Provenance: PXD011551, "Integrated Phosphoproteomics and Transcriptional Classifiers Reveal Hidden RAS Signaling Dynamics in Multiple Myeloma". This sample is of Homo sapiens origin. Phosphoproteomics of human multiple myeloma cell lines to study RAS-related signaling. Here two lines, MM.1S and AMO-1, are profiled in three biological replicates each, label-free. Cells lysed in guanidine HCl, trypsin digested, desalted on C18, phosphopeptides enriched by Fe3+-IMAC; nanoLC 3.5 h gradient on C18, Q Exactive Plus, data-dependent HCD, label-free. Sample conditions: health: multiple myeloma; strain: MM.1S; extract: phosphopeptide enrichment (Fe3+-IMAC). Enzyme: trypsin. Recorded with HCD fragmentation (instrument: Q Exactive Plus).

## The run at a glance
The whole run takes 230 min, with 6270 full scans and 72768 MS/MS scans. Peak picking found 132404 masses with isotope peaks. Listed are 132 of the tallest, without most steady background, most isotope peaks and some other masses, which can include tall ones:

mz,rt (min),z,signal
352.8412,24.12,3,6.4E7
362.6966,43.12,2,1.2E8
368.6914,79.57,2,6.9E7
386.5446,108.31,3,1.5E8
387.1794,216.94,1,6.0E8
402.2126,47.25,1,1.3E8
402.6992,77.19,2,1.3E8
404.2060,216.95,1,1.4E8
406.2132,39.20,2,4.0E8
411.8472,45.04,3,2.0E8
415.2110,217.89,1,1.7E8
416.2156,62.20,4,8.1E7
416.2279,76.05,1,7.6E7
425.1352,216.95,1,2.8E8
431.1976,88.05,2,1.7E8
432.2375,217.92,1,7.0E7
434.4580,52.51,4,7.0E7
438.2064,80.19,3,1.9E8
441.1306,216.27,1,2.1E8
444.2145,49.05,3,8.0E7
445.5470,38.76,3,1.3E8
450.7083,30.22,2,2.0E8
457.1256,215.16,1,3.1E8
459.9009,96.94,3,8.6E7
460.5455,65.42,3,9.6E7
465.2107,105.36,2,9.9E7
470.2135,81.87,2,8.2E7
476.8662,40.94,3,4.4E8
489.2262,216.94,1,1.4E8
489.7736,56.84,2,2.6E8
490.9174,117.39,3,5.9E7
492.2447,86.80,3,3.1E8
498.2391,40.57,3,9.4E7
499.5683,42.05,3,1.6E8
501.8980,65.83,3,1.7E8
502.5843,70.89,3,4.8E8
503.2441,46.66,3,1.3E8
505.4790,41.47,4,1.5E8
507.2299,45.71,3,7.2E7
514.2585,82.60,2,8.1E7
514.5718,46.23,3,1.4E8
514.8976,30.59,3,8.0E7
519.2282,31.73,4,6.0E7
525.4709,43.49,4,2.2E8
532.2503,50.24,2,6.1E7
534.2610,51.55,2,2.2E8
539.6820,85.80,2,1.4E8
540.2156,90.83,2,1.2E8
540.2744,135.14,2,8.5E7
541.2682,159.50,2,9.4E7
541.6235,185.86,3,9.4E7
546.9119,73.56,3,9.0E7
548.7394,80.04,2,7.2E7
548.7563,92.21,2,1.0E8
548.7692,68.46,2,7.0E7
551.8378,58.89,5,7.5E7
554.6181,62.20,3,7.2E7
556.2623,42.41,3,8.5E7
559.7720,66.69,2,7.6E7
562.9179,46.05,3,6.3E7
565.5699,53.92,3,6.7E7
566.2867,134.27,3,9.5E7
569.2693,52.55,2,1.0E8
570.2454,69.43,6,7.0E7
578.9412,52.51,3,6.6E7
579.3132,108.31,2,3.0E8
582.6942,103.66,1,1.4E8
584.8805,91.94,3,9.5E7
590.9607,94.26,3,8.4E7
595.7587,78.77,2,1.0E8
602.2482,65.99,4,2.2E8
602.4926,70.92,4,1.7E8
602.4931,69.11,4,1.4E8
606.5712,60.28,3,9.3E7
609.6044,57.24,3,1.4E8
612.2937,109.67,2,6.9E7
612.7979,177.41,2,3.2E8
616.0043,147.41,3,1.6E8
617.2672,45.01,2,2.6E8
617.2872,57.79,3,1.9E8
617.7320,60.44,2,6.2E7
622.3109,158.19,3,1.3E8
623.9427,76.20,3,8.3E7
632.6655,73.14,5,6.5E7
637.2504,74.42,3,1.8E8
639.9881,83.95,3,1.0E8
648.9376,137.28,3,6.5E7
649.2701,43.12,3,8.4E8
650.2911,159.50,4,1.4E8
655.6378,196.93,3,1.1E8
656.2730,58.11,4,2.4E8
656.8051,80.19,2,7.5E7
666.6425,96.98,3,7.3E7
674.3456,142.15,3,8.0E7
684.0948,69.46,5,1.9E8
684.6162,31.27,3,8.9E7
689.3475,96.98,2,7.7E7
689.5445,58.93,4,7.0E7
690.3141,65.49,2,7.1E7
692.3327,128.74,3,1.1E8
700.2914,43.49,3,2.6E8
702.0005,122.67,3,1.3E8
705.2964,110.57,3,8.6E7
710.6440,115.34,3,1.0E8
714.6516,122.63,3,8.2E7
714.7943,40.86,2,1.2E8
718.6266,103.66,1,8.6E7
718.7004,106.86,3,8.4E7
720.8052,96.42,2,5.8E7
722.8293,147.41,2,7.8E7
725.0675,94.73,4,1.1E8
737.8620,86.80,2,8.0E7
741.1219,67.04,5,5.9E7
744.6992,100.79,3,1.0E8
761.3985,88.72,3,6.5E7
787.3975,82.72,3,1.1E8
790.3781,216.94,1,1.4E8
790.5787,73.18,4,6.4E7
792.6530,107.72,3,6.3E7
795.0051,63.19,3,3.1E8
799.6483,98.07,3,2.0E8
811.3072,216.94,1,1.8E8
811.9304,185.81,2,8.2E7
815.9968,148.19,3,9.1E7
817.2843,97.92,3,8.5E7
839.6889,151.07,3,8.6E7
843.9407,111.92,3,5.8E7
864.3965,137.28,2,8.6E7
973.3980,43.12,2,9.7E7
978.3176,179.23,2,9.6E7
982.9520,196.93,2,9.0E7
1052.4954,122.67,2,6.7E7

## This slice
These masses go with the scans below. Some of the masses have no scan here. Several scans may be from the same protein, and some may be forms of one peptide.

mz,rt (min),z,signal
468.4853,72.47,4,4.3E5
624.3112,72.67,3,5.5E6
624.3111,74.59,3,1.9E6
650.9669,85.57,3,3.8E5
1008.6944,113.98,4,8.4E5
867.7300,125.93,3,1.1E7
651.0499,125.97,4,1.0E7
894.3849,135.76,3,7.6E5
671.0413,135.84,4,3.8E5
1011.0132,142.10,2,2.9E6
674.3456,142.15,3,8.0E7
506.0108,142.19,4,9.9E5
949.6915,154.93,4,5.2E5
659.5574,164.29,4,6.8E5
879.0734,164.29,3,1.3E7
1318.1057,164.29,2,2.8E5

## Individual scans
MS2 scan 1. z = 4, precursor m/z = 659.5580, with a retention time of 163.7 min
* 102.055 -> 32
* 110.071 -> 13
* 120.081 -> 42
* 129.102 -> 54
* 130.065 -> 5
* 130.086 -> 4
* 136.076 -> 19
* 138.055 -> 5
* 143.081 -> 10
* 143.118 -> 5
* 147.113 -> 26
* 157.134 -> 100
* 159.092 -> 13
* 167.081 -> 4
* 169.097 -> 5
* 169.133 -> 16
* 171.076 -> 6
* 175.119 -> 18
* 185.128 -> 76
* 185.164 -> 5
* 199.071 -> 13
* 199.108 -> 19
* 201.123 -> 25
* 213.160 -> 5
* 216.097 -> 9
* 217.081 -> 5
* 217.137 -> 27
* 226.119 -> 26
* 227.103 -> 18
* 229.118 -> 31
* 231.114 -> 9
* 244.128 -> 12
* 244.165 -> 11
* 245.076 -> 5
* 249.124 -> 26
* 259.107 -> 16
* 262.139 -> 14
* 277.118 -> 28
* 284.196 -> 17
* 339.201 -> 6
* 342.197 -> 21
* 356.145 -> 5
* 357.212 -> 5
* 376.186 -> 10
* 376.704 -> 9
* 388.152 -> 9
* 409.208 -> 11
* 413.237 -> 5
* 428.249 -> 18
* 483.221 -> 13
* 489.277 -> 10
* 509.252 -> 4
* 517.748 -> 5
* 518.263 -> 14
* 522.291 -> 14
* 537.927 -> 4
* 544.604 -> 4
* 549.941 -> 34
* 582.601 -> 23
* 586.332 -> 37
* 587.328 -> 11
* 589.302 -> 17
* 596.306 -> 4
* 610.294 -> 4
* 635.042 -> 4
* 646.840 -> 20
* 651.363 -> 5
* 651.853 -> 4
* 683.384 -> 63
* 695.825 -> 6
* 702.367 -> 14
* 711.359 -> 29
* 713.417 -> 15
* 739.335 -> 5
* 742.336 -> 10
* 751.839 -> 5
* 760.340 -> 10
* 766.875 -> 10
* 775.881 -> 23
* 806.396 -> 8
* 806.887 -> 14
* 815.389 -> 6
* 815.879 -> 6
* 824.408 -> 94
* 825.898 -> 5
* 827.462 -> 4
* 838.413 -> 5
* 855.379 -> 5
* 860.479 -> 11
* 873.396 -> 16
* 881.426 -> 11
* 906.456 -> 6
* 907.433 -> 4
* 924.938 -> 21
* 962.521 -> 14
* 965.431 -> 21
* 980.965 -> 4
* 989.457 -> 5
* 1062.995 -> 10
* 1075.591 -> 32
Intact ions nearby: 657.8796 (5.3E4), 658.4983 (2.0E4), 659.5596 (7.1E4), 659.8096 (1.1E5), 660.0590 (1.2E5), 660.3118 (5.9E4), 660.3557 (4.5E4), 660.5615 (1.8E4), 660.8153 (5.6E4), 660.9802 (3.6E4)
ID: ALVEFESNPEETREPGS[Phospho]PPSVQR
Confidence in the match: 98%
Peak annotations:
| m/z | ion |
|---|---|
| 175.12 | y1 |
| 489.28 | y4 |
| 586.33 | y5 |
| 683.38 | y6 |
| 342.20 | y6++ |
| 695.83 | y12++ |
| 760.34 | y13++ |
| 873.40 | y15++ |
| 582.60 | y15+++ |
| 185.13 | b2 |
| 284.20 | b3 |
| 413.24 | b4 |
| 376.70 | y7-H3PO4++ |
| 518.26 | y10-H3PO4++ |
| 596.31 | y11-H3PO4++ |
| 646.84 | y12-H3PO4++ |
| 711.36 | y13-H3PO4++ |
| 751.84 | y13-NH3++ |
| 775.88 | y14-H3PO4++ |
| 824.41 | y15-H3PO4++ |
| 881.43 | y16-H3PO4++ |
| 924.94 | y17-H3PO4++ |
| 965.43 | y17-NH3++ |
| 989.46 | y18-H3PO4++ |
| 1063.00 | y19-H3PO4++ |
| 157.13 | a2 |
| 185.16 | int LV-CO |
| 199.07 | int ES-H2O |
| 199.11 | int PE-CO |
| 201.12 | int VE-CO |
| 213.16 | int LV |
| 217.08 | int ES |
| 227.10 | int PE |
| 229.12 | int VE |
| 249.12 | int EF-CO |
| 259.11 | int EF-H2O |
| 277.12 | int EF |
| 356.15 | int PEE |
| 376.19 | int VEF |
| 742.34 | int PEETRE |
| 102.06 | immonium E |
| 120.08 | immonium F |

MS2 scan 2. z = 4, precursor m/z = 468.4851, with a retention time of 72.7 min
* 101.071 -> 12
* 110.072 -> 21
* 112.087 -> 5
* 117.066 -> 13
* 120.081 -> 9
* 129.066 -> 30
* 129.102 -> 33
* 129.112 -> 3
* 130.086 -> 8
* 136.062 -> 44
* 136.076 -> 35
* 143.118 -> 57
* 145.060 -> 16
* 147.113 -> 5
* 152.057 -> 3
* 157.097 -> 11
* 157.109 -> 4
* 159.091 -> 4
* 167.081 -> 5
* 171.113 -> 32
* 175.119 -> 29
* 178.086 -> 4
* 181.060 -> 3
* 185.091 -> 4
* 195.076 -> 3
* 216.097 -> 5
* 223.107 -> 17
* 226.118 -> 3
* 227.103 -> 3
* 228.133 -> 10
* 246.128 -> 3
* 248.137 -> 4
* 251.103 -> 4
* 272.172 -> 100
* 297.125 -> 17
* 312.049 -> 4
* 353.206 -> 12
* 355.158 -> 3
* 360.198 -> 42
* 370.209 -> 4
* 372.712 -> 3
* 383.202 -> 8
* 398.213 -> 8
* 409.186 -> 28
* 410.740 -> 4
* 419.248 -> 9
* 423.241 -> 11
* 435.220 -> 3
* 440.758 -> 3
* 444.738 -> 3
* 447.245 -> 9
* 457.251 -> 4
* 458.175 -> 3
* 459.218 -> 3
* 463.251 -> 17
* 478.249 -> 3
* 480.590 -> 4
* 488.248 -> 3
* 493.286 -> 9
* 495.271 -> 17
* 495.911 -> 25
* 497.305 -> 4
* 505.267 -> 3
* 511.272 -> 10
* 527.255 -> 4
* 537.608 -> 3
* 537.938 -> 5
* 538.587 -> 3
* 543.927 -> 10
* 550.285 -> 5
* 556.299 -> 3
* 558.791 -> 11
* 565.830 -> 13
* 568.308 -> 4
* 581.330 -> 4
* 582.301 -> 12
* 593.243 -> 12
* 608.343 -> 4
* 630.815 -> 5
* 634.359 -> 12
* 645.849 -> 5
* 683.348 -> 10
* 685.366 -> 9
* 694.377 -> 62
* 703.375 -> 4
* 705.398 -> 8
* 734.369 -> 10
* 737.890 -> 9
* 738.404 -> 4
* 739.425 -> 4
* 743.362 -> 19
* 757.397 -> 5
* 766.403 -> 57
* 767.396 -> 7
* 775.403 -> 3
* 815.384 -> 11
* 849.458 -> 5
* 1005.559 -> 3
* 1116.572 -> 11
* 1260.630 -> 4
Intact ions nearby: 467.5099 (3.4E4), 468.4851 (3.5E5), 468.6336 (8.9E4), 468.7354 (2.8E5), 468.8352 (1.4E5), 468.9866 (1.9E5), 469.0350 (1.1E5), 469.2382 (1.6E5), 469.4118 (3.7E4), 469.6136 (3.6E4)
ID: AGLGSPERPPKTSPGS[Phospho]PR
Confidence in the match: 99%
Peak annotations:
| m/z | ion |
|---|---|
| 175.12 | y1 |
| 272.17 | y2 |
| 593.24 | y5 |
| 297.13 | y5++ |
| 743.36 | y13++ |
| 495.91 | y13+++ |
| 815.38 | y15++ |
| 543.93 | y15+++ |
| 129.07 | b2 |
| 478.25 | b15+++ |
| 157.11 | y1-H2O |
| 398.21 | y4-H3PO4 |
| 495.27 | y5-H3PO4 |
| 248.14 | y5-H3PO4++ |
| 582.30 | y6-H3PO4 |
| 683.35 | y7-H3PO4 |
| 581.33 | y11-H3PO4++ |
| 645.85 | y12-H3PO4++ |
| 694.38 | y13-H3PO4++ |
| 737.89 | y14-H3PO4++ |
| 766.40 | y15-H3PO4++ |
| 101.07 | a2 |
| 228.13 | int GLG |
| 383.20 | int PER |
| 568.31 | int PKTSPG |
| 608.34 | int PPKTSP |
| 705.40 | int PERPPK |
| 112.09 | immonium R-NH3 |
| 129.11 | immonium R |

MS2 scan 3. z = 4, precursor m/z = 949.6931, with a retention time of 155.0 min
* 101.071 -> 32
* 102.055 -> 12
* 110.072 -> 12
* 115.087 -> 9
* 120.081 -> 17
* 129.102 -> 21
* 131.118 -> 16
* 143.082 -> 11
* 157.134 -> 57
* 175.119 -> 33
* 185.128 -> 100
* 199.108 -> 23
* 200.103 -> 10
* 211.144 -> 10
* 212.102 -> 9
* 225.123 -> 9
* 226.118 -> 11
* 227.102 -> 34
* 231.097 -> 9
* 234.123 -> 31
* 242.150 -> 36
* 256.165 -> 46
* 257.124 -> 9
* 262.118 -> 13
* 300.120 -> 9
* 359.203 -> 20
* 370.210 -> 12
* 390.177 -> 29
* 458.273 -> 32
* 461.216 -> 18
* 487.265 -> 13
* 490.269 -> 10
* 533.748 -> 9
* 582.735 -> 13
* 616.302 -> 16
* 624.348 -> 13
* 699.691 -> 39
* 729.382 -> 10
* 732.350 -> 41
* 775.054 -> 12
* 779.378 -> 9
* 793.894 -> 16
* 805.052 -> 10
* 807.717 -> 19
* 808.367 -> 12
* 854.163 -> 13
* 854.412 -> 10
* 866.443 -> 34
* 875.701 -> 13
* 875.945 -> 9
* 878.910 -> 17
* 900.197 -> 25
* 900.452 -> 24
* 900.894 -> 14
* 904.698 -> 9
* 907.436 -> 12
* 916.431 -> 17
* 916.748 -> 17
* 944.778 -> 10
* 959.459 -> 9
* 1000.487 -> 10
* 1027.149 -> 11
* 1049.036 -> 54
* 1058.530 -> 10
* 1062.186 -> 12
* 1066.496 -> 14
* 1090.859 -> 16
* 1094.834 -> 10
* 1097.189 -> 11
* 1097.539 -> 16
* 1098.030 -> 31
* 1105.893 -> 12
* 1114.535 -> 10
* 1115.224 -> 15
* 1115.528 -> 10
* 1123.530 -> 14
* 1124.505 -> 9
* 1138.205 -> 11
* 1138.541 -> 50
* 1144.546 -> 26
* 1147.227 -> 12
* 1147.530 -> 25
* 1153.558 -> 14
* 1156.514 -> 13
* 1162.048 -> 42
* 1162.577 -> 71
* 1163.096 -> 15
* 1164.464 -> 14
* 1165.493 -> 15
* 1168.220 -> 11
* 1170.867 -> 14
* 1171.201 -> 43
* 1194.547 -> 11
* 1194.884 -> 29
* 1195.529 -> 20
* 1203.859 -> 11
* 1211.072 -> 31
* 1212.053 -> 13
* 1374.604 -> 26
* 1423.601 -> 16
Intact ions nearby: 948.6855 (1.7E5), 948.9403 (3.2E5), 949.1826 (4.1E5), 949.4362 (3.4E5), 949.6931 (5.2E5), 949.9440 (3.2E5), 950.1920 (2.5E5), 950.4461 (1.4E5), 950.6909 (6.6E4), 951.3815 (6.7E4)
ID: LQQGAGLES[Phospho]PQGQPEPGAAS[Phospho]PQRQQDLHLESPQR selected as M+1
Confidence in the match: 90%
Peak annotations:
| m/z | ion |
|---|---|
| 175.12 | y1 |
| 487.27 | y4 |
| 616.30 | y5 |
| 729.38 | y6 |
| 866.44 | y7 |
| 490.27 | y8++ |
| 1098.03 | y19++ |
| 732.35 | y19+++ |
| 1211.07 | y21++ |
| 807.72 | y21+++ |
| 242.15 | b2 |
| 370.21 | b3 |
| 1374.60 | b13 |
| 1000.49 | y18-H3PO4++ |
| 1049.04 | y19-H3PO4++ |
| 1153.56 | y20-H2O++ |
| 225.12 | b2-NH3 |
| 200.10 | int GAA |
| 226.12 | int PGA |
| 257.12 | int QGA |
| 101.07 | immonium Q |
| 102.06 | immonium E |
| 110.07 | immonium H |

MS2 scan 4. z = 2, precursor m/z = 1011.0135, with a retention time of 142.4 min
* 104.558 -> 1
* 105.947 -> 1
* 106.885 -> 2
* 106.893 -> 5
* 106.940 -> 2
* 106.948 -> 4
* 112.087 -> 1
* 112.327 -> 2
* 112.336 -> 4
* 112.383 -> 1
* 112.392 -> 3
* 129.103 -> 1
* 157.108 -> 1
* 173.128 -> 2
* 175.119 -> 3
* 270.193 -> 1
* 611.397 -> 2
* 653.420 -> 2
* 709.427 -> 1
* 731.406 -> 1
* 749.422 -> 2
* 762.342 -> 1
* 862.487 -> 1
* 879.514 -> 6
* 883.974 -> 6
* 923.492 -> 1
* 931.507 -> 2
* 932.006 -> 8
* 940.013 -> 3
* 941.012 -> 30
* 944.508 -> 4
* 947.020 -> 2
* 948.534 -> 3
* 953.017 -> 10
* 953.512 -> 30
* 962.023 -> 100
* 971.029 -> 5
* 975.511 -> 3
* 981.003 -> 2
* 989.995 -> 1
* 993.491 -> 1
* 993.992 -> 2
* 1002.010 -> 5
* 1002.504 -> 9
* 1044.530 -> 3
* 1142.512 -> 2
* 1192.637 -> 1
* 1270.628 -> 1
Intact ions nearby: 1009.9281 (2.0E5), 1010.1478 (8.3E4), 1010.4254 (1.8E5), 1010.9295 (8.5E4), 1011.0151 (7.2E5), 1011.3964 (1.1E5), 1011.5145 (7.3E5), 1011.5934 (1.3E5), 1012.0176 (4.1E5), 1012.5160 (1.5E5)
ID: RLGGLRPES[Phospho]PESLTSVSR
Confidence in the match: 75%
Not ruled out: anything else (confidence 25%)
Peak annotations:
| m/z | ion |
|---|---|
| 175.12 | y1 |
| 749.42 | y7 |
| 975.51 | y9 |
| 1142.51 | y10 |
| 270.19 | b2 |
| 653.42 | b6 |
| 879.51 | b8 |
| 157.11 | y1-H2O |
| 731.41 | y7-H2O |
| 1044.53 | y10-H3PO4 |
| 1270.63 | y12-H3PO4 |
| 883.97 | y17-H3PO4++ |
| 862.49 | b8-NH3 |
| 948.53 | b9-H3PO4 |
| 962.02 | prec-H3PO4++ |
| 1002.01 | prec-H2O++ |
| 1002.50 | prec-NH3++ |
| 112.09 | immonium R-NH3 |

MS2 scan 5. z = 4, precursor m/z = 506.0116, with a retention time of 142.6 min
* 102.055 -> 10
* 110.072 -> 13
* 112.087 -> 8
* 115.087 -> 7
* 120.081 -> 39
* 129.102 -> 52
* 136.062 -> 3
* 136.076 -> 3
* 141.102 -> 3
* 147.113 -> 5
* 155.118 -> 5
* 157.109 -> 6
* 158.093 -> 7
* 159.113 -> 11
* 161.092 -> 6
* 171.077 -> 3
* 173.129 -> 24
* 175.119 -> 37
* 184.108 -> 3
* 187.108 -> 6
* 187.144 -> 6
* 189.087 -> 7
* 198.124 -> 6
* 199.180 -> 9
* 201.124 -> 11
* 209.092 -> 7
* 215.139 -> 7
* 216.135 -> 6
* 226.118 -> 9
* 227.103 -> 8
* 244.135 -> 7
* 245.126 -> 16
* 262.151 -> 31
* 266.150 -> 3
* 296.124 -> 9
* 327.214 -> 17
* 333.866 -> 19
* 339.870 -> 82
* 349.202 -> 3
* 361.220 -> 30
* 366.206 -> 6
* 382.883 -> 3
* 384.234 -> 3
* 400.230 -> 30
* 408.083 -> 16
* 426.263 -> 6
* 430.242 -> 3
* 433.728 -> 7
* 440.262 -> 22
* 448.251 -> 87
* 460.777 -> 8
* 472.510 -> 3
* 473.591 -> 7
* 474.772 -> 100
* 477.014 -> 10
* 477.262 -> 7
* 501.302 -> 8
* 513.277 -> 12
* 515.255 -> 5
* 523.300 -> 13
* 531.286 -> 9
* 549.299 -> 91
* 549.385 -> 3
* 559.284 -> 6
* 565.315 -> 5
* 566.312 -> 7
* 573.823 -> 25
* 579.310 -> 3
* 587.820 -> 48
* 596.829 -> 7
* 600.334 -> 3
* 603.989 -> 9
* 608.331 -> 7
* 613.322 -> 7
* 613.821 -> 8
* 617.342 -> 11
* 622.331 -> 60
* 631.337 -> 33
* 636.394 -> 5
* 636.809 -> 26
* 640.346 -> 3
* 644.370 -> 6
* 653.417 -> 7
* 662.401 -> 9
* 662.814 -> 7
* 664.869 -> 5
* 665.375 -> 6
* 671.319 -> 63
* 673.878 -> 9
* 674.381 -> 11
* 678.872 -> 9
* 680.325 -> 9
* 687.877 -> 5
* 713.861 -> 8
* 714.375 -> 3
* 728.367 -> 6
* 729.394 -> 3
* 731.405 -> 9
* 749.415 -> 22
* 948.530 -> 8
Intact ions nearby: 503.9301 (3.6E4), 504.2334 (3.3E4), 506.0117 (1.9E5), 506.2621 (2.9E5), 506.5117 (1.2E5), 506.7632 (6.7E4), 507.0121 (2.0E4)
ID: RLGGLRPES[Phospho]PESLTSVSR
Confidence in the match: 99%
Peak annotations:
| m/z | ion |
|---|---|
| 175.12 | y1 |
| 262.15 | y2 |
| 361.22 | y3 |
| 448.25 | y4 |
| 549.30 | y5 |
| 749.42 | y7 |
| 327.21 | b3 |
| 384.23 | b4 |
| 653.42 | b6 |
| 440.26 | b8++ |
| 636.81 | b11++ |
| 680.33 | b12++ |
| 157.11 | y1-H2O |
| 158.09 | y1-NH3 |
| 245.13 | y2-NH3 |
| 430.24 | y4-H2O |
| 531.29 | y5-H2O |
| 266.15 | y5-H2O++ |
| 644.37 | y6-H2O |
| 731.41 | y7-H2O |
| 366.21 | y7-H2O++ |
| 184.11 | b4-NH3++ |
| 636.39 | b6-NH3 |
| 948.53 | b9-H3PO4 |
| 474.77 | b9-H3PO4++ |
| 523.30 | b10-H3PO4++ |
| 587.82 | b11-H3PO4++ |
| 631.34 | b12-H3PO4++ |
| 671.32 | b12-H2O++ |
| 687.88 | b13-H3PO4++ |
| 159.11 | int SV-CO |
| 161.09 | int TS-CO |
| 171.08 | int TS-H2O |
| 173.13 | int SL-CO |
| 187.11 | int SV |
| 187.14 | int LT-CO |
| 189.09 | int TS |
| 201.12 | int SL |
| 209.09 | int PE-H2O |
| 215.14 | int LT |
| 227.10 | int PE |
| 102.06 | immonium E |
| 112.09 | immonium R-NH3 |

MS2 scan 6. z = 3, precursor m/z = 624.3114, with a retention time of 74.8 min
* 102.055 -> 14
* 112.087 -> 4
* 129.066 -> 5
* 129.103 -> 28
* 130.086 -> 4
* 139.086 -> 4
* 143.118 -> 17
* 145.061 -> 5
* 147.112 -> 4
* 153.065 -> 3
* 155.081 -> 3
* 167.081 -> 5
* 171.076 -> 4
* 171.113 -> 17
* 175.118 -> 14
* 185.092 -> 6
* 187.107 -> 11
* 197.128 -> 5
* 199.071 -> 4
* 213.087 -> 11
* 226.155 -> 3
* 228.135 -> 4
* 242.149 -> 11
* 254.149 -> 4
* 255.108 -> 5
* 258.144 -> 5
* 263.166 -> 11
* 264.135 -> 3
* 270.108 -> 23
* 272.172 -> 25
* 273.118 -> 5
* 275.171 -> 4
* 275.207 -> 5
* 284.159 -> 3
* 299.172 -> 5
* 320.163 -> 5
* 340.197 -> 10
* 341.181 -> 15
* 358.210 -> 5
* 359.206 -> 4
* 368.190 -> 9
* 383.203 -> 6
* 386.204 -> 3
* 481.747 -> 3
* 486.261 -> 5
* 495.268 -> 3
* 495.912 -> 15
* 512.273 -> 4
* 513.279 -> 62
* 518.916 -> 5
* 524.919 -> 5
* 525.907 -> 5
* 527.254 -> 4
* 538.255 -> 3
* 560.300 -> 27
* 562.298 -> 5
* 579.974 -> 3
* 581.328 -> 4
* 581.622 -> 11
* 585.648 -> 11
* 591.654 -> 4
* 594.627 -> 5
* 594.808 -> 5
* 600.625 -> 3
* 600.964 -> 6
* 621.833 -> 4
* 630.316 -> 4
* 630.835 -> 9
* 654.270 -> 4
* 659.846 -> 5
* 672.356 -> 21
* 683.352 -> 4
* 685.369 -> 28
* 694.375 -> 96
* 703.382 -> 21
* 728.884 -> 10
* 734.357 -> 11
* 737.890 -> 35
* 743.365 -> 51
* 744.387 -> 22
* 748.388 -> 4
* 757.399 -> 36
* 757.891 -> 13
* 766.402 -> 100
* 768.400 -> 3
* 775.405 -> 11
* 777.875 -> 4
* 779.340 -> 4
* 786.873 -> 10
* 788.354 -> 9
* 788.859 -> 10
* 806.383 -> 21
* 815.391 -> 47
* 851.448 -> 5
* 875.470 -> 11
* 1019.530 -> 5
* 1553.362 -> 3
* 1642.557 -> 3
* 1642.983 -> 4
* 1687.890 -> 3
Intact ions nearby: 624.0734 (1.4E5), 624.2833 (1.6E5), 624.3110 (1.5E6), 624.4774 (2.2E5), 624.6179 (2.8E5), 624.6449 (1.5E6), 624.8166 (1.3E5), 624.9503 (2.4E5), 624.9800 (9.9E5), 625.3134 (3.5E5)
The same neutral mass as scan 2, at another charge, but 2 min later. A modification may sit on another residue here, which would move the fragments between the two sites. The peaks in common include scan 2's b2, y1, y2, y13++ and y15++.
ID: AGLGSPERPPKTS[Phospho]PGSPR
Confidence in the match: 80%
Not ruled out: AGLGSPERPPKT[Phospho]SPGSPR (confidence 20%)
Peak annotations for the leading candidate:
| m/z | ion |
|---|---|
| 175.12 | y1 |
| 272.17 | y2 |
| 359.21 | y3 |
| 513.28 | y5 |
| 630.32 | y11++ |
| 743.37 | y13++ |
| 786.87 | y14++ |
| 815.39 | y15++ |
| 581.62 | y16+++ |
| 129.07 | b2 |
| 242.15 | b3 |
| 299.17 | b4 |
| 386.20 | b5 |
| 768.40 | b8 |
| 495.27 | y5-H2O |
| 683.35 | y7-H3PO4 |
| 581.33 | y11-H3PO4++ |
| 694.38 | y13-H3PO4++ |
| 734.36 | y13-H2O++ |
| 737.89 | y14-H3PO4++ |
| 777.88 | y14-H2O++ |
| 766.40 | y15-H3PO4++ |
| 806.38 | y15-H2O++ |
| 851.45 | y17-H3PO4++ |
| 368.19 | b5-H2O |
| 630.84 | b13-H3PO4++ |
| 358.21 | a5 |
| 591.65 | prec-H3PO4+++ |
| 143.12 | int GL-CO |
| 145.06 | int GS |
| 155.08 | int PG |
| 167.08 | int SP-H2O |
| 171.11 | int GL |
| 185.09 | int SP |
| 226.16 | int PK |
| 228.14 | int GLG |
| 258.14 | int LGS |
| 383.20 | int PER |
| 102.06 | immonium E |
| 112.09 | immonium R-NH3 |

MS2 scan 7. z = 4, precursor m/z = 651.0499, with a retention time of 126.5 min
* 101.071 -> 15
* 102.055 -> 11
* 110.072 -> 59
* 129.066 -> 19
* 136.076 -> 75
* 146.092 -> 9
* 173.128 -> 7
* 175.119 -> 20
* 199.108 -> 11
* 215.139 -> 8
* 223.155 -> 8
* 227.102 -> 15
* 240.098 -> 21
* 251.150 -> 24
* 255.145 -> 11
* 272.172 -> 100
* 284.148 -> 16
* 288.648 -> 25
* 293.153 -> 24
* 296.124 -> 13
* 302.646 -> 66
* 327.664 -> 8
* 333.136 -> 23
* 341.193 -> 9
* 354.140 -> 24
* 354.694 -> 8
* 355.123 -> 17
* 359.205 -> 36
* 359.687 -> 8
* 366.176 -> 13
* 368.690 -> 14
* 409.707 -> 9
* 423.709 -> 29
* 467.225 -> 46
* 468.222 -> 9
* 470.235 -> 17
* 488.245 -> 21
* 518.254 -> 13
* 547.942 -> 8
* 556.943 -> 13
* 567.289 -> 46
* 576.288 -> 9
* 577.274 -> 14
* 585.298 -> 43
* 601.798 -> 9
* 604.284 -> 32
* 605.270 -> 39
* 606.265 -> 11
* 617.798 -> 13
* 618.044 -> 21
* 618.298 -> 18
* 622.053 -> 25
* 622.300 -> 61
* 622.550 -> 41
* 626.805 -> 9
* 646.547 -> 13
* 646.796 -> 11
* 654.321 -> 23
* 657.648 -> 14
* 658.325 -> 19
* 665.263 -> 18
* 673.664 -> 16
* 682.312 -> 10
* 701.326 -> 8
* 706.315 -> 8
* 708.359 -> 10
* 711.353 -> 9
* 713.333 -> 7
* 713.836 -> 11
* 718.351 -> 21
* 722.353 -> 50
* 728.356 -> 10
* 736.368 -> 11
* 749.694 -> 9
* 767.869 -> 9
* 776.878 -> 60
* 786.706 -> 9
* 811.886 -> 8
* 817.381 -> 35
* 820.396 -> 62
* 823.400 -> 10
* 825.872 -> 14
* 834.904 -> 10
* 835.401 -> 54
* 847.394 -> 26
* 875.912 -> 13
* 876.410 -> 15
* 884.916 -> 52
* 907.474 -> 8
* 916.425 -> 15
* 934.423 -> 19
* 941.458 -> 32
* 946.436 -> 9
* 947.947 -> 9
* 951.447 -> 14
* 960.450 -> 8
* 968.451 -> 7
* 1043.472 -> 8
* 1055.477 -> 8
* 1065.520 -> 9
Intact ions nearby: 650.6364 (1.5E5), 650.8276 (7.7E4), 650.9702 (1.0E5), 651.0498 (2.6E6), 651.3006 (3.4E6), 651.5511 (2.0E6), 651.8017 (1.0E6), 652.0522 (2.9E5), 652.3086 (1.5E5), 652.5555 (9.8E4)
ID: QQDLHLESPQRQPEYS[Phospho]PESPR
Confidence in the match: 85%
Not ruled out: QQDLHLESPQRQPEYSPES[Phospho]PR (confidence 15%)
Peak annotations for the leading candidate:
| m/z | ion |
|---|---|
| 175.12 | y1 |
| 272.17 | y2 |
| 359.21 | y3 |
| 488.25 | y4 |
| 585.30 | y5 |
| 293.15 | y5++ |
| 825.87 | y13++ |
| 706.32 | y17+++ |
| 622.30 | b5 |
| 951.45 | b8 |
| 255.15 | y2-NH3 |
| 341.19 | y3-H2O |
| 470.24 | y4-H2O |
| 567.29 | y5-H2O |
| 284.15 | y5-H2O++ |
| 654.32 | y6-H3PO4 |
| 327.66 | y6-H3PO4++ |
| 817.38 | y7-H3PO4 |
| 946.44 | y8-H3PO4 |
| 1043.47 | y9-H3PO4 |
| 728.36 | y12-H3PO4++ |
| 776.88 | y13-H3PO4++ |
| 820.40 | y14-H3PO4++ |
| 884.92 | y15-H3PO4++ |
| 941.46 | y16-H3PO4++ |
| 240.10 | b2-NH3 |
| 354.14 | b3-H2O |
| 355.12 | b3-NH3 |
| 467.23 | b4-H2O |
| 604.28 | b5-H2O |
| 605.27 | b5-NH3 |
| 302.65 | b5-H2O++ |
| 718.35 | b6-NH3 |
| 847.39 | b7-NH3 |
| 423.71 | b7-H2O++ |
| 934.42 | b8-NH3 |
| 658.33 | b11-NH3++ |
| 722.35 | b12-NH3++ |
| 834.90 | b14-H2O++ |
| 835.40 | b14-NH3++ |
| 916.43 | b15-H2O++ |
| 101.07 | a1 |
| 646.55 | prec-H2O++++ |
| 646.80 | prec-NH3++++ |
| 199.11 | int PE-CO |
| 223.16 | int LH-CO |
| 227.10 | int PE |
| 251.15 | int LH |
| 366.18 | int DLH |
| 736.37 | int PQRQPE |
| 102.06 | immonium E |
| 110.07 | immonium H |
| 136.08 | immonium Y |

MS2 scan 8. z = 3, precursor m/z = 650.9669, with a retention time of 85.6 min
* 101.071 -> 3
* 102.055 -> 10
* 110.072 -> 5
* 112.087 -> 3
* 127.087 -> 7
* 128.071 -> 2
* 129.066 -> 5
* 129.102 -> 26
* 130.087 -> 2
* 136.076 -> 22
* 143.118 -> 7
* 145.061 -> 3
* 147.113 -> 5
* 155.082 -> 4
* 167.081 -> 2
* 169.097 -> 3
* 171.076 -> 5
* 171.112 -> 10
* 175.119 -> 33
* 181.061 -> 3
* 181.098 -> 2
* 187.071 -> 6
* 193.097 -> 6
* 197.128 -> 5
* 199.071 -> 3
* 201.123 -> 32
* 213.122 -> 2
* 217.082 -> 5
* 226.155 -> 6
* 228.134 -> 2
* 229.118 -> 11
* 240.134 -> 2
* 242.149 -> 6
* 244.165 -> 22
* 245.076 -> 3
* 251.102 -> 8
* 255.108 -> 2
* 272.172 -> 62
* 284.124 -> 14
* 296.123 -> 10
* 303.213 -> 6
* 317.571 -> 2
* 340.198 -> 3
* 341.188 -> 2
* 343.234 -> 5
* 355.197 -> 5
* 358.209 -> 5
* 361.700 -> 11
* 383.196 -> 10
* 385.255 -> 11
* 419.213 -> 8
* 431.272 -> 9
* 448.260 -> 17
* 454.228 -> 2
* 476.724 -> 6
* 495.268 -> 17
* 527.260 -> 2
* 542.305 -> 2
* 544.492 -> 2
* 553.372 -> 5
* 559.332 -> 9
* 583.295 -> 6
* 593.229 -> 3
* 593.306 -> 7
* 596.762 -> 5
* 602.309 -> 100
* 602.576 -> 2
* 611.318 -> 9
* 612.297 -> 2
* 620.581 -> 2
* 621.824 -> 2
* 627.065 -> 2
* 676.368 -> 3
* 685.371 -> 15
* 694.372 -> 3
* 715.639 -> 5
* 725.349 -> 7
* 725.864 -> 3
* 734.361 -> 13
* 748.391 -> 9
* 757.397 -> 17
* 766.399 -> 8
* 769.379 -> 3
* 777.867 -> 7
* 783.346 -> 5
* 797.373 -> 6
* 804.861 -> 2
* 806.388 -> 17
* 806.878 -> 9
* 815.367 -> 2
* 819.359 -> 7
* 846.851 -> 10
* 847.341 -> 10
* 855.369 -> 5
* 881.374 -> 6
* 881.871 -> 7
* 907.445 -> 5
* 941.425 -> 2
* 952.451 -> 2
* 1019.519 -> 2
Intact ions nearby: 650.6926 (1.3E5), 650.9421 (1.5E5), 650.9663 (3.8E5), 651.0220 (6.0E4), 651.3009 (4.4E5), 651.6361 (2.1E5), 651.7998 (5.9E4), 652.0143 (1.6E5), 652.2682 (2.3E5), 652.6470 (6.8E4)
Compared with scan 2, this peptide measures about 79.97 Da heavier. The peaks in common include that scan's b2, y1 and y2. Moved by the same mass, divided by the ion's charge: that scan's y13++ to 783.35, y15++ to 855.37.
ID: AGLGSPERPPKTS[Phospho]PGS[Phospho]PR
Confidence in the match: 80%
Not ruled out: AGLGSPERPPKT[Phospho]SPGS[Phospho]PR (confidence 20%)
Peak annotations for the leading candidate:
| m/z | ion |
|---|---|
| 175.12 | y1 |
| 272.17 | y2 |
| 783.35 | y13++ |
| 855.37 | y15++ |
| 129.07 | b2 |
| 242.15 | b3 |
| 612.30 | b7 |
| 495.27 | y5-H3PO4 |
| 734.36 | y13-H3PO4++ |
| 777.87 | y14-H3PO4++ |
| 806.39 | y15-H3PO4++ |
| 101.07 | a2 |
| 228.13 | int GLG |
| 355.20 | int LGSP |
| 102.06 | immonium E |
| 112.09 | immonium R-NH3 |

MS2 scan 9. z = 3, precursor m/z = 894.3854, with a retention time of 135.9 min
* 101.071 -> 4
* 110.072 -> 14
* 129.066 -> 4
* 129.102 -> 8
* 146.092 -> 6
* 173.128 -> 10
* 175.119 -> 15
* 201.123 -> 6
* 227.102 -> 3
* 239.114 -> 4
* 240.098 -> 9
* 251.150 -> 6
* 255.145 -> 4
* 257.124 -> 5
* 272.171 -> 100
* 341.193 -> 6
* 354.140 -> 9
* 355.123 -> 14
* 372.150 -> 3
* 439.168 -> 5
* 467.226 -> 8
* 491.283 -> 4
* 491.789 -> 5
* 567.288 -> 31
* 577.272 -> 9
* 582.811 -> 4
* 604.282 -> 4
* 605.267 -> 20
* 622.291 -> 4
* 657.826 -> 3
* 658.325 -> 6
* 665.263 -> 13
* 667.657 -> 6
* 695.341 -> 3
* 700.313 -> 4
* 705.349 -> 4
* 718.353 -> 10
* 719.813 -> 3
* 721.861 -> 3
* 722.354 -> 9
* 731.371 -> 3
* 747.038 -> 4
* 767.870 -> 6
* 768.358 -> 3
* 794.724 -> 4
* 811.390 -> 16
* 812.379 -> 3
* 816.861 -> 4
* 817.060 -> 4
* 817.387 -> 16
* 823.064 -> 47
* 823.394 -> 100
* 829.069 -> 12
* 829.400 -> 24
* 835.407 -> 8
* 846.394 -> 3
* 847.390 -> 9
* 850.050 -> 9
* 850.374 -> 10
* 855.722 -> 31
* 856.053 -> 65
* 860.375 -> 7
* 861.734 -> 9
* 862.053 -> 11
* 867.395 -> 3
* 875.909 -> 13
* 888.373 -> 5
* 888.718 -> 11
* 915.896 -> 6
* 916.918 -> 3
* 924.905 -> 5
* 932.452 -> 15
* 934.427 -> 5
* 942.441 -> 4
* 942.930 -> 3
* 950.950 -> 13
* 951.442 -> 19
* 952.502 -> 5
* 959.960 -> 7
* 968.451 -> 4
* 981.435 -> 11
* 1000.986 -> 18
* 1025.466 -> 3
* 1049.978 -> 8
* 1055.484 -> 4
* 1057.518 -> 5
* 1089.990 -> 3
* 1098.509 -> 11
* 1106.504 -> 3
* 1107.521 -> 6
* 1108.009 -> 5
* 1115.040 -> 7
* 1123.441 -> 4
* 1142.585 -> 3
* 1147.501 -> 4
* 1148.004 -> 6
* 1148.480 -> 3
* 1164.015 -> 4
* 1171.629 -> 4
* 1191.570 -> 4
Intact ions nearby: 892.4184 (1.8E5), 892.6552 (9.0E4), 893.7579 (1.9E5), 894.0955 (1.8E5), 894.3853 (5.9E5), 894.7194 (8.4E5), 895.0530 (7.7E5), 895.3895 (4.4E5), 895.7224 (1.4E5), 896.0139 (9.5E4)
Compared with scan 7, the neutral mass is about 79.96 Da heavier. Shared peaks include that scan's b5, b8, y1 and y2. Moved by the same mass: that scan's y3 to 439.17, y5 to 665.26.
ID: QQDLHLESPQRQPEYS[Phospho]PES[Phospho]PR
Confidence in the match: 90%
Not ruled out: QQDLHLESPQRQPEY[Phospho]SPES[Phospho]PR (confidence 5%)
Peak annotations for the leading candidate:
| m/z | ion |
|---|---|
| 175.12 | y1 |
| 272.17 | y2 |
| 439.17 | y3 |
| 665.26 | y5 |
| 257.12 | b2 |
| 372.15 | b3 |
| 622.29 | b5 |
| 951.44 | b8 |
| 255.15 | y2-NH3 |
| 341.19 | y3-H3PO4 |
| 567.29 | y5-H3PO4 |
| 1123.44 | y9-H3PO4 |
| 816.86 | y13-H3PO4++ |
| 860.38 | y14-H3PO4++ |
| 924.91 | y15-H3PO4++ |
| 981.44 | y16-H3PO4++ |
| 1049.98 | y17-H3PO4++ |
| 1106.50 | y18-H3PO4++ |
| 1164.02 | y19-H3PO4++ |
| 239.11 | b2-H2O |
| 240.10 | b2-NH3 |
| 354.14 | b3-H2O |
| 355.12 | b3-NH3 |
| 467.23 | b4-H2O |
| 604.28 | b5-H2O |
| 605.27 | b5-NH3 |
| 718.35 | b6-NH3 |
| 847.39 | b7-NH3 |
| 934.43 | b8-NH3 |
| 657.83 | b11-H2O++ |
| 658.33 | b11-NH3++ |
| 721.86 | b12-H2O++ |
| 722.35 | b12-NH3++ |
| 835.41 | b14-NH3++ |
| 916.92 | b15-NH3++ |
| 959.96 | b16-H3PO4++ |
| 101.07 | a1 |
| 861.73 | prec-H3PO4+++ |
| 888.37 | prec-H2O+++ |
| 888.72 | prec-NH3+++ |
| 227.10 | int PE |
| 251.15 | int LH |
| 110.07 | immonium H |

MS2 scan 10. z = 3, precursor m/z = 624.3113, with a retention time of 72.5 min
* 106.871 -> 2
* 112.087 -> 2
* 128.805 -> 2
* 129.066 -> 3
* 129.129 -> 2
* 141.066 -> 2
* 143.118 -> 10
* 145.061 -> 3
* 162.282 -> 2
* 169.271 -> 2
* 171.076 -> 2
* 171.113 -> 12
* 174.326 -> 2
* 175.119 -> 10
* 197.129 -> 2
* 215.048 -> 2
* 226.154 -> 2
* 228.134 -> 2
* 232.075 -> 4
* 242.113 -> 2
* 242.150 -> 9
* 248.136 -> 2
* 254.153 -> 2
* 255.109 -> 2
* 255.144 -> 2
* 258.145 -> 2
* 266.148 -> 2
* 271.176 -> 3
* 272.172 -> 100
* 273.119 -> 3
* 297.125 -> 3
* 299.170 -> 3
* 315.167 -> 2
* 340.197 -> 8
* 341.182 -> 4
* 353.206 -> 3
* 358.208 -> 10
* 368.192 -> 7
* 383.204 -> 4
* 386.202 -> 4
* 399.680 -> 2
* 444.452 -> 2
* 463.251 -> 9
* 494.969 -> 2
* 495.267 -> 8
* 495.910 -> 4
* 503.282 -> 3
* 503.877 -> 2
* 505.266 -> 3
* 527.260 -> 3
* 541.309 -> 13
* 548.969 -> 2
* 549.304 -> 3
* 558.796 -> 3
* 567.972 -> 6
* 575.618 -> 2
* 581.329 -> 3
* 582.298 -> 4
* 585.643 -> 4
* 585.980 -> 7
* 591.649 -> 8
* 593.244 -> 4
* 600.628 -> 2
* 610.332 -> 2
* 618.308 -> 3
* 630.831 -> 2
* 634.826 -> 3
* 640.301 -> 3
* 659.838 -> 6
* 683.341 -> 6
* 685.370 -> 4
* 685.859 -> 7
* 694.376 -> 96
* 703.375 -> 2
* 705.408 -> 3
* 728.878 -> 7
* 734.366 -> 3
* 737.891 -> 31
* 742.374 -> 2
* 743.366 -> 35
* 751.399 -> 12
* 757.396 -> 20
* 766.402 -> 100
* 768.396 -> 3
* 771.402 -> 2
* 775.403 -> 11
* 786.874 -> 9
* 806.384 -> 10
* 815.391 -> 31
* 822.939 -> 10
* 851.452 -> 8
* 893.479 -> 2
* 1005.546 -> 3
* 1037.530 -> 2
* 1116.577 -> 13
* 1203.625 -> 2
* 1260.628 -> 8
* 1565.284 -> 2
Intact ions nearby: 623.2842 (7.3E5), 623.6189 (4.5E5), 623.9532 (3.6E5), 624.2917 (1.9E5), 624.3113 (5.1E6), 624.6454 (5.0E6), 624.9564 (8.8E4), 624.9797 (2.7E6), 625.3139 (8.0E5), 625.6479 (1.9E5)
The same neutral mass as scan 2, in a different charge state and at about the same time. Shared peaks include scan 2's b2, y1, y2, y5, y5++, y13++ and y15++.
ID: AGLGSPERPPKTSPGS[Phospho]PR
Confidence in the match: 99%
Peak annotations:
| m/z | ion |
|---|---|
| 175.12 | y1 |
| 272.17 | y2 |
| 593.24 | y5 |
| 297.13 | y5++ |
| 743.37 | y13++ |
| 786.87 | y14++ |
| 815.39 | y15++ |
| 600.63 | y17+++ |
| 129.07 | b2 |
| 242.15 | b3 |
| 299.17 | b4 |
| 386.20 | b5 |
| 768.40 | b8 |
| 255.14 | y2-NH3 |
| 495.27 | y5-H3PO4 |
| 248.14 | y5-H3PO4++ |
| 582.30 | y6-H3PO4 |
| 683.34 | y7-H3PO4 |
| 1005.55 | y10-H3PO4 |
| 503.28 | y10-H3PO4++ |
| 581.33 | y11-H3PO4++ |
| 694.38 | y13-H3PO4++ |
| 734.37 | y13-H2O++ |
| 737.89 | y14-H3PO4++ |
| 766.40 | y15-H3PO4++ |
| 806.38 | y15-H2O++ |
| 822.94 | y16-H3PO4++ |
| 851.45 | y17-H3PO4++ |
| 368.19 | b5-H2O |
| 630.83 | b13-H2O++ |
| 751.40 | b16-H3PO4++ |
| 271.18 | a4 |
| 358.21 | a5 |
| 591.65 | prec-H3PO4+++ |
| 618.31 | prec-H2O+++ |
| 143.12 | int GL-CO |
| 145.06 | int GS |
| 171.11 | int GL |
| 226.15 | int PK |
| 228.13 | int GLG |
| 242.11 | int GSP |
| 258.15 | int LGS |
| 315.17 | int GLGS |
| 383.20 | int PER |
| 705.41 | int PERPPK |
| 112.09 | immonium R-NH3 |

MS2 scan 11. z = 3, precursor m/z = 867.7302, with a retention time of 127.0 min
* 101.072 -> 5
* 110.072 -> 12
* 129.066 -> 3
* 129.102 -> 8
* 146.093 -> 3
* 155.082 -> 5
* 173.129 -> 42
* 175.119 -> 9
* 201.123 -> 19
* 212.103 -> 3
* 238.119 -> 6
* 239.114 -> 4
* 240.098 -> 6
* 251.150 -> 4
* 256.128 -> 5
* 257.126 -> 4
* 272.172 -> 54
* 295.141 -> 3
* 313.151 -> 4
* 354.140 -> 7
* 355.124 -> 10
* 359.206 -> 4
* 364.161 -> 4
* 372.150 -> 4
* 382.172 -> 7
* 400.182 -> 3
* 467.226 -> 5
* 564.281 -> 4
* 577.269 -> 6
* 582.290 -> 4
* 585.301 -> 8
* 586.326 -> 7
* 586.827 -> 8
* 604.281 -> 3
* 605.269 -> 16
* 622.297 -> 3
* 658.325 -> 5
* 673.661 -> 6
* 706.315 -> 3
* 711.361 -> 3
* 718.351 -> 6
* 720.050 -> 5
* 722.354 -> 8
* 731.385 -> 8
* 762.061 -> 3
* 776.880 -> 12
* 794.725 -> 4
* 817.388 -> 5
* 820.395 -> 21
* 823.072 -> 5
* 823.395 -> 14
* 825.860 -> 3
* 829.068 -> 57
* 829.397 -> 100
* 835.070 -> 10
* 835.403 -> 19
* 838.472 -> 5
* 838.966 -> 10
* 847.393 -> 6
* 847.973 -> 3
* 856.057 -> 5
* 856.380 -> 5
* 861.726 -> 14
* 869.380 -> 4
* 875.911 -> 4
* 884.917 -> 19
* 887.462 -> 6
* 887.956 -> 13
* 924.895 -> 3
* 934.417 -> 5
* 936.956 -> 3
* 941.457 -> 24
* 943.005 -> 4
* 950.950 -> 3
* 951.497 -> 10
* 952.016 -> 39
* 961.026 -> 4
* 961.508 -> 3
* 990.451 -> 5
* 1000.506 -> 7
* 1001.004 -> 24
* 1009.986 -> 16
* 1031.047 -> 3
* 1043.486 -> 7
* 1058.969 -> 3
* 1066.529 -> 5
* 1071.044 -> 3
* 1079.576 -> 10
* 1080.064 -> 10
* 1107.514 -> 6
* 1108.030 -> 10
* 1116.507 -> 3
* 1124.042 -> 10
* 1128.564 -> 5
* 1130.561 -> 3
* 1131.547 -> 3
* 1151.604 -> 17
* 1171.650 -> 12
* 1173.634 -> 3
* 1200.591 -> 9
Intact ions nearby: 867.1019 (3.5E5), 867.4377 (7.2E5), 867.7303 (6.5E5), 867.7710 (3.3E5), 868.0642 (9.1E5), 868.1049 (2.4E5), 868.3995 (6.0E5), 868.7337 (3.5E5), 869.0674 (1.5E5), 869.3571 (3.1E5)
Same neutral mass as scan 7, at another charge and at about the same time. The peaks in common include that scan's b5, y1, y2, y3, y5 and y13++.
ID: QQDLHLESPQRQPEYS[Phospho]PESPR
Confidence in the match: 98%
Peak annotations:
| m/z | ion |
|---|---|
| 175.12 | y1 |
| 272.17 | y2 |
| 359.21 | y3 |
| 585.30 | y5 |
| 825.86 | y13++ |
| 869.38 | y14++ |
| 990.45 | y16++ |
| 1058.97 | y17++ |
| 257.13 | b2 |
| 372.15 | b3 |
| 622.30 | b5 |
| 817.39 | y7-H3PO4 |
| 1043.49 | y9-H3PO4 |
| 776.88 | y13-H3PO4++ |
| 820.40 | y14-H3PO4++ |
| 884.92 | y15-H3PO4++ |
| 924.90 | y15-H2O++ |
| 941.46 | y16-H3PO4++ |
| 1009.99 | y17-H3PO4++ |
| 1066.53 | y18-H3PO4++ |
| 1124.04 | y19-H3PO4++ |
| 239.11 | b2-H2O |
| 240.10 | b2-NH3 |
| 354.14 | b3-H2O |
| 355.12 | b3-NH3 |
| 467.23 | b4-H2O |
| 604.28 | b5-H2O |
| 605.27 | b5-NH3 |
| 718.35 | b6-NH3 |
| 847.39 | b7-NH3 |
| 934.42 | b8-NH3 |
| 658.33 | b11-NH3++ |
| 722.35 | b12-NH3++ |
| 835.40 | b14-NH3++ |
| 1116.51 | b19-H3PO4++ |
| 101.07 | a1 |
| 835.07 | prec-H3PO4+++ |
| 861.73 | prec-H2O+++ |
| 295.14 | int SPQ-H2O |
| 313.15 | int SPQ |
| 110.07 | immonium H |

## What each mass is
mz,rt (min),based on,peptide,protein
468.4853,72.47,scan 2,AGLGSPERPPKTSPGS[Phospho]PR,CCDC86
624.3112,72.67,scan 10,AGLGSPERPPKTSPGS[Phospho]PR,CCDC86
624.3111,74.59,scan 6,AGLGSPERPPKTS[Phospho]PGSPR (site uncertain),CCDC86
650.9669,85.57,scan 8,AGLGSPERPPKTS[Phospho]PGS[Phospho]PR (site uncertain),CCDC86
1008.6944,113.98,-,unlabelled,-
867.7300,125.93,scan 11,QQDLHLESPQRQPEYS[Phospho]PESPR,CCDC86
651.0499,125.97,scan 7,QQDLHLESPQRQPEYS[Phospho]PESPR (site uncertain),CCDC86
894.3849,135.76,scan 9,QQDLHLESPQRQPEYS[Phospho]PES[Phospho]PR (site uncertain),CCDC86
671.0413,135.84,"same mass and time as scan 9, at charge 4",QQDLHLESPQRQPEYS[Phospho]PES[Phospho]PR (site uncertain),CCDC86
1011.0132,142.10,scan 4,RLGGLRPES[Phospho]PESLTSVSR (uncertain),"CCDC86, if the peptide is right"
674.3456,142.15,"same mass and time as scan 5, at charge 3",RLGGLRPES[Phospho]PESLTSVSR,CCDC86
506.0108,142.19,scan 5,RLGGLRPES[Phospho]PESLTSVSR,CCDC86
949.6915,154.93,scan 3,LQQGAGLES[Phospho]PQGQPEPGAAS[Phospho]PQRQQDLHLESPQR selected as M+1,CCDC86
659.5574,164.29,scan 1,ALVEFESNPEETREPGS[Phospho]PPSVQR,CCDC86
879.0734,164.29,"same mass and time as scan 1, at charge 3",ALVEFESNPEETREPGS[Phospho]PPSVQR,CCDC86
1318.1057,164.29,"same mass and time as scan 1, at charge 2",ALVEFESNPEETREPGS[Phospho]PPSVQR,CCDC86

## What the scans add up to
- Scans 1, 2, 3, 5, 6, 7, 8, 9, 10 and 11: 5 peptides of Coiled-coil domain-containing protein 86 (CCDC86, Q9H6F5). These scans cover residues 10-27 and 31-115 of its 360 residues. Scan 4 may belong here too.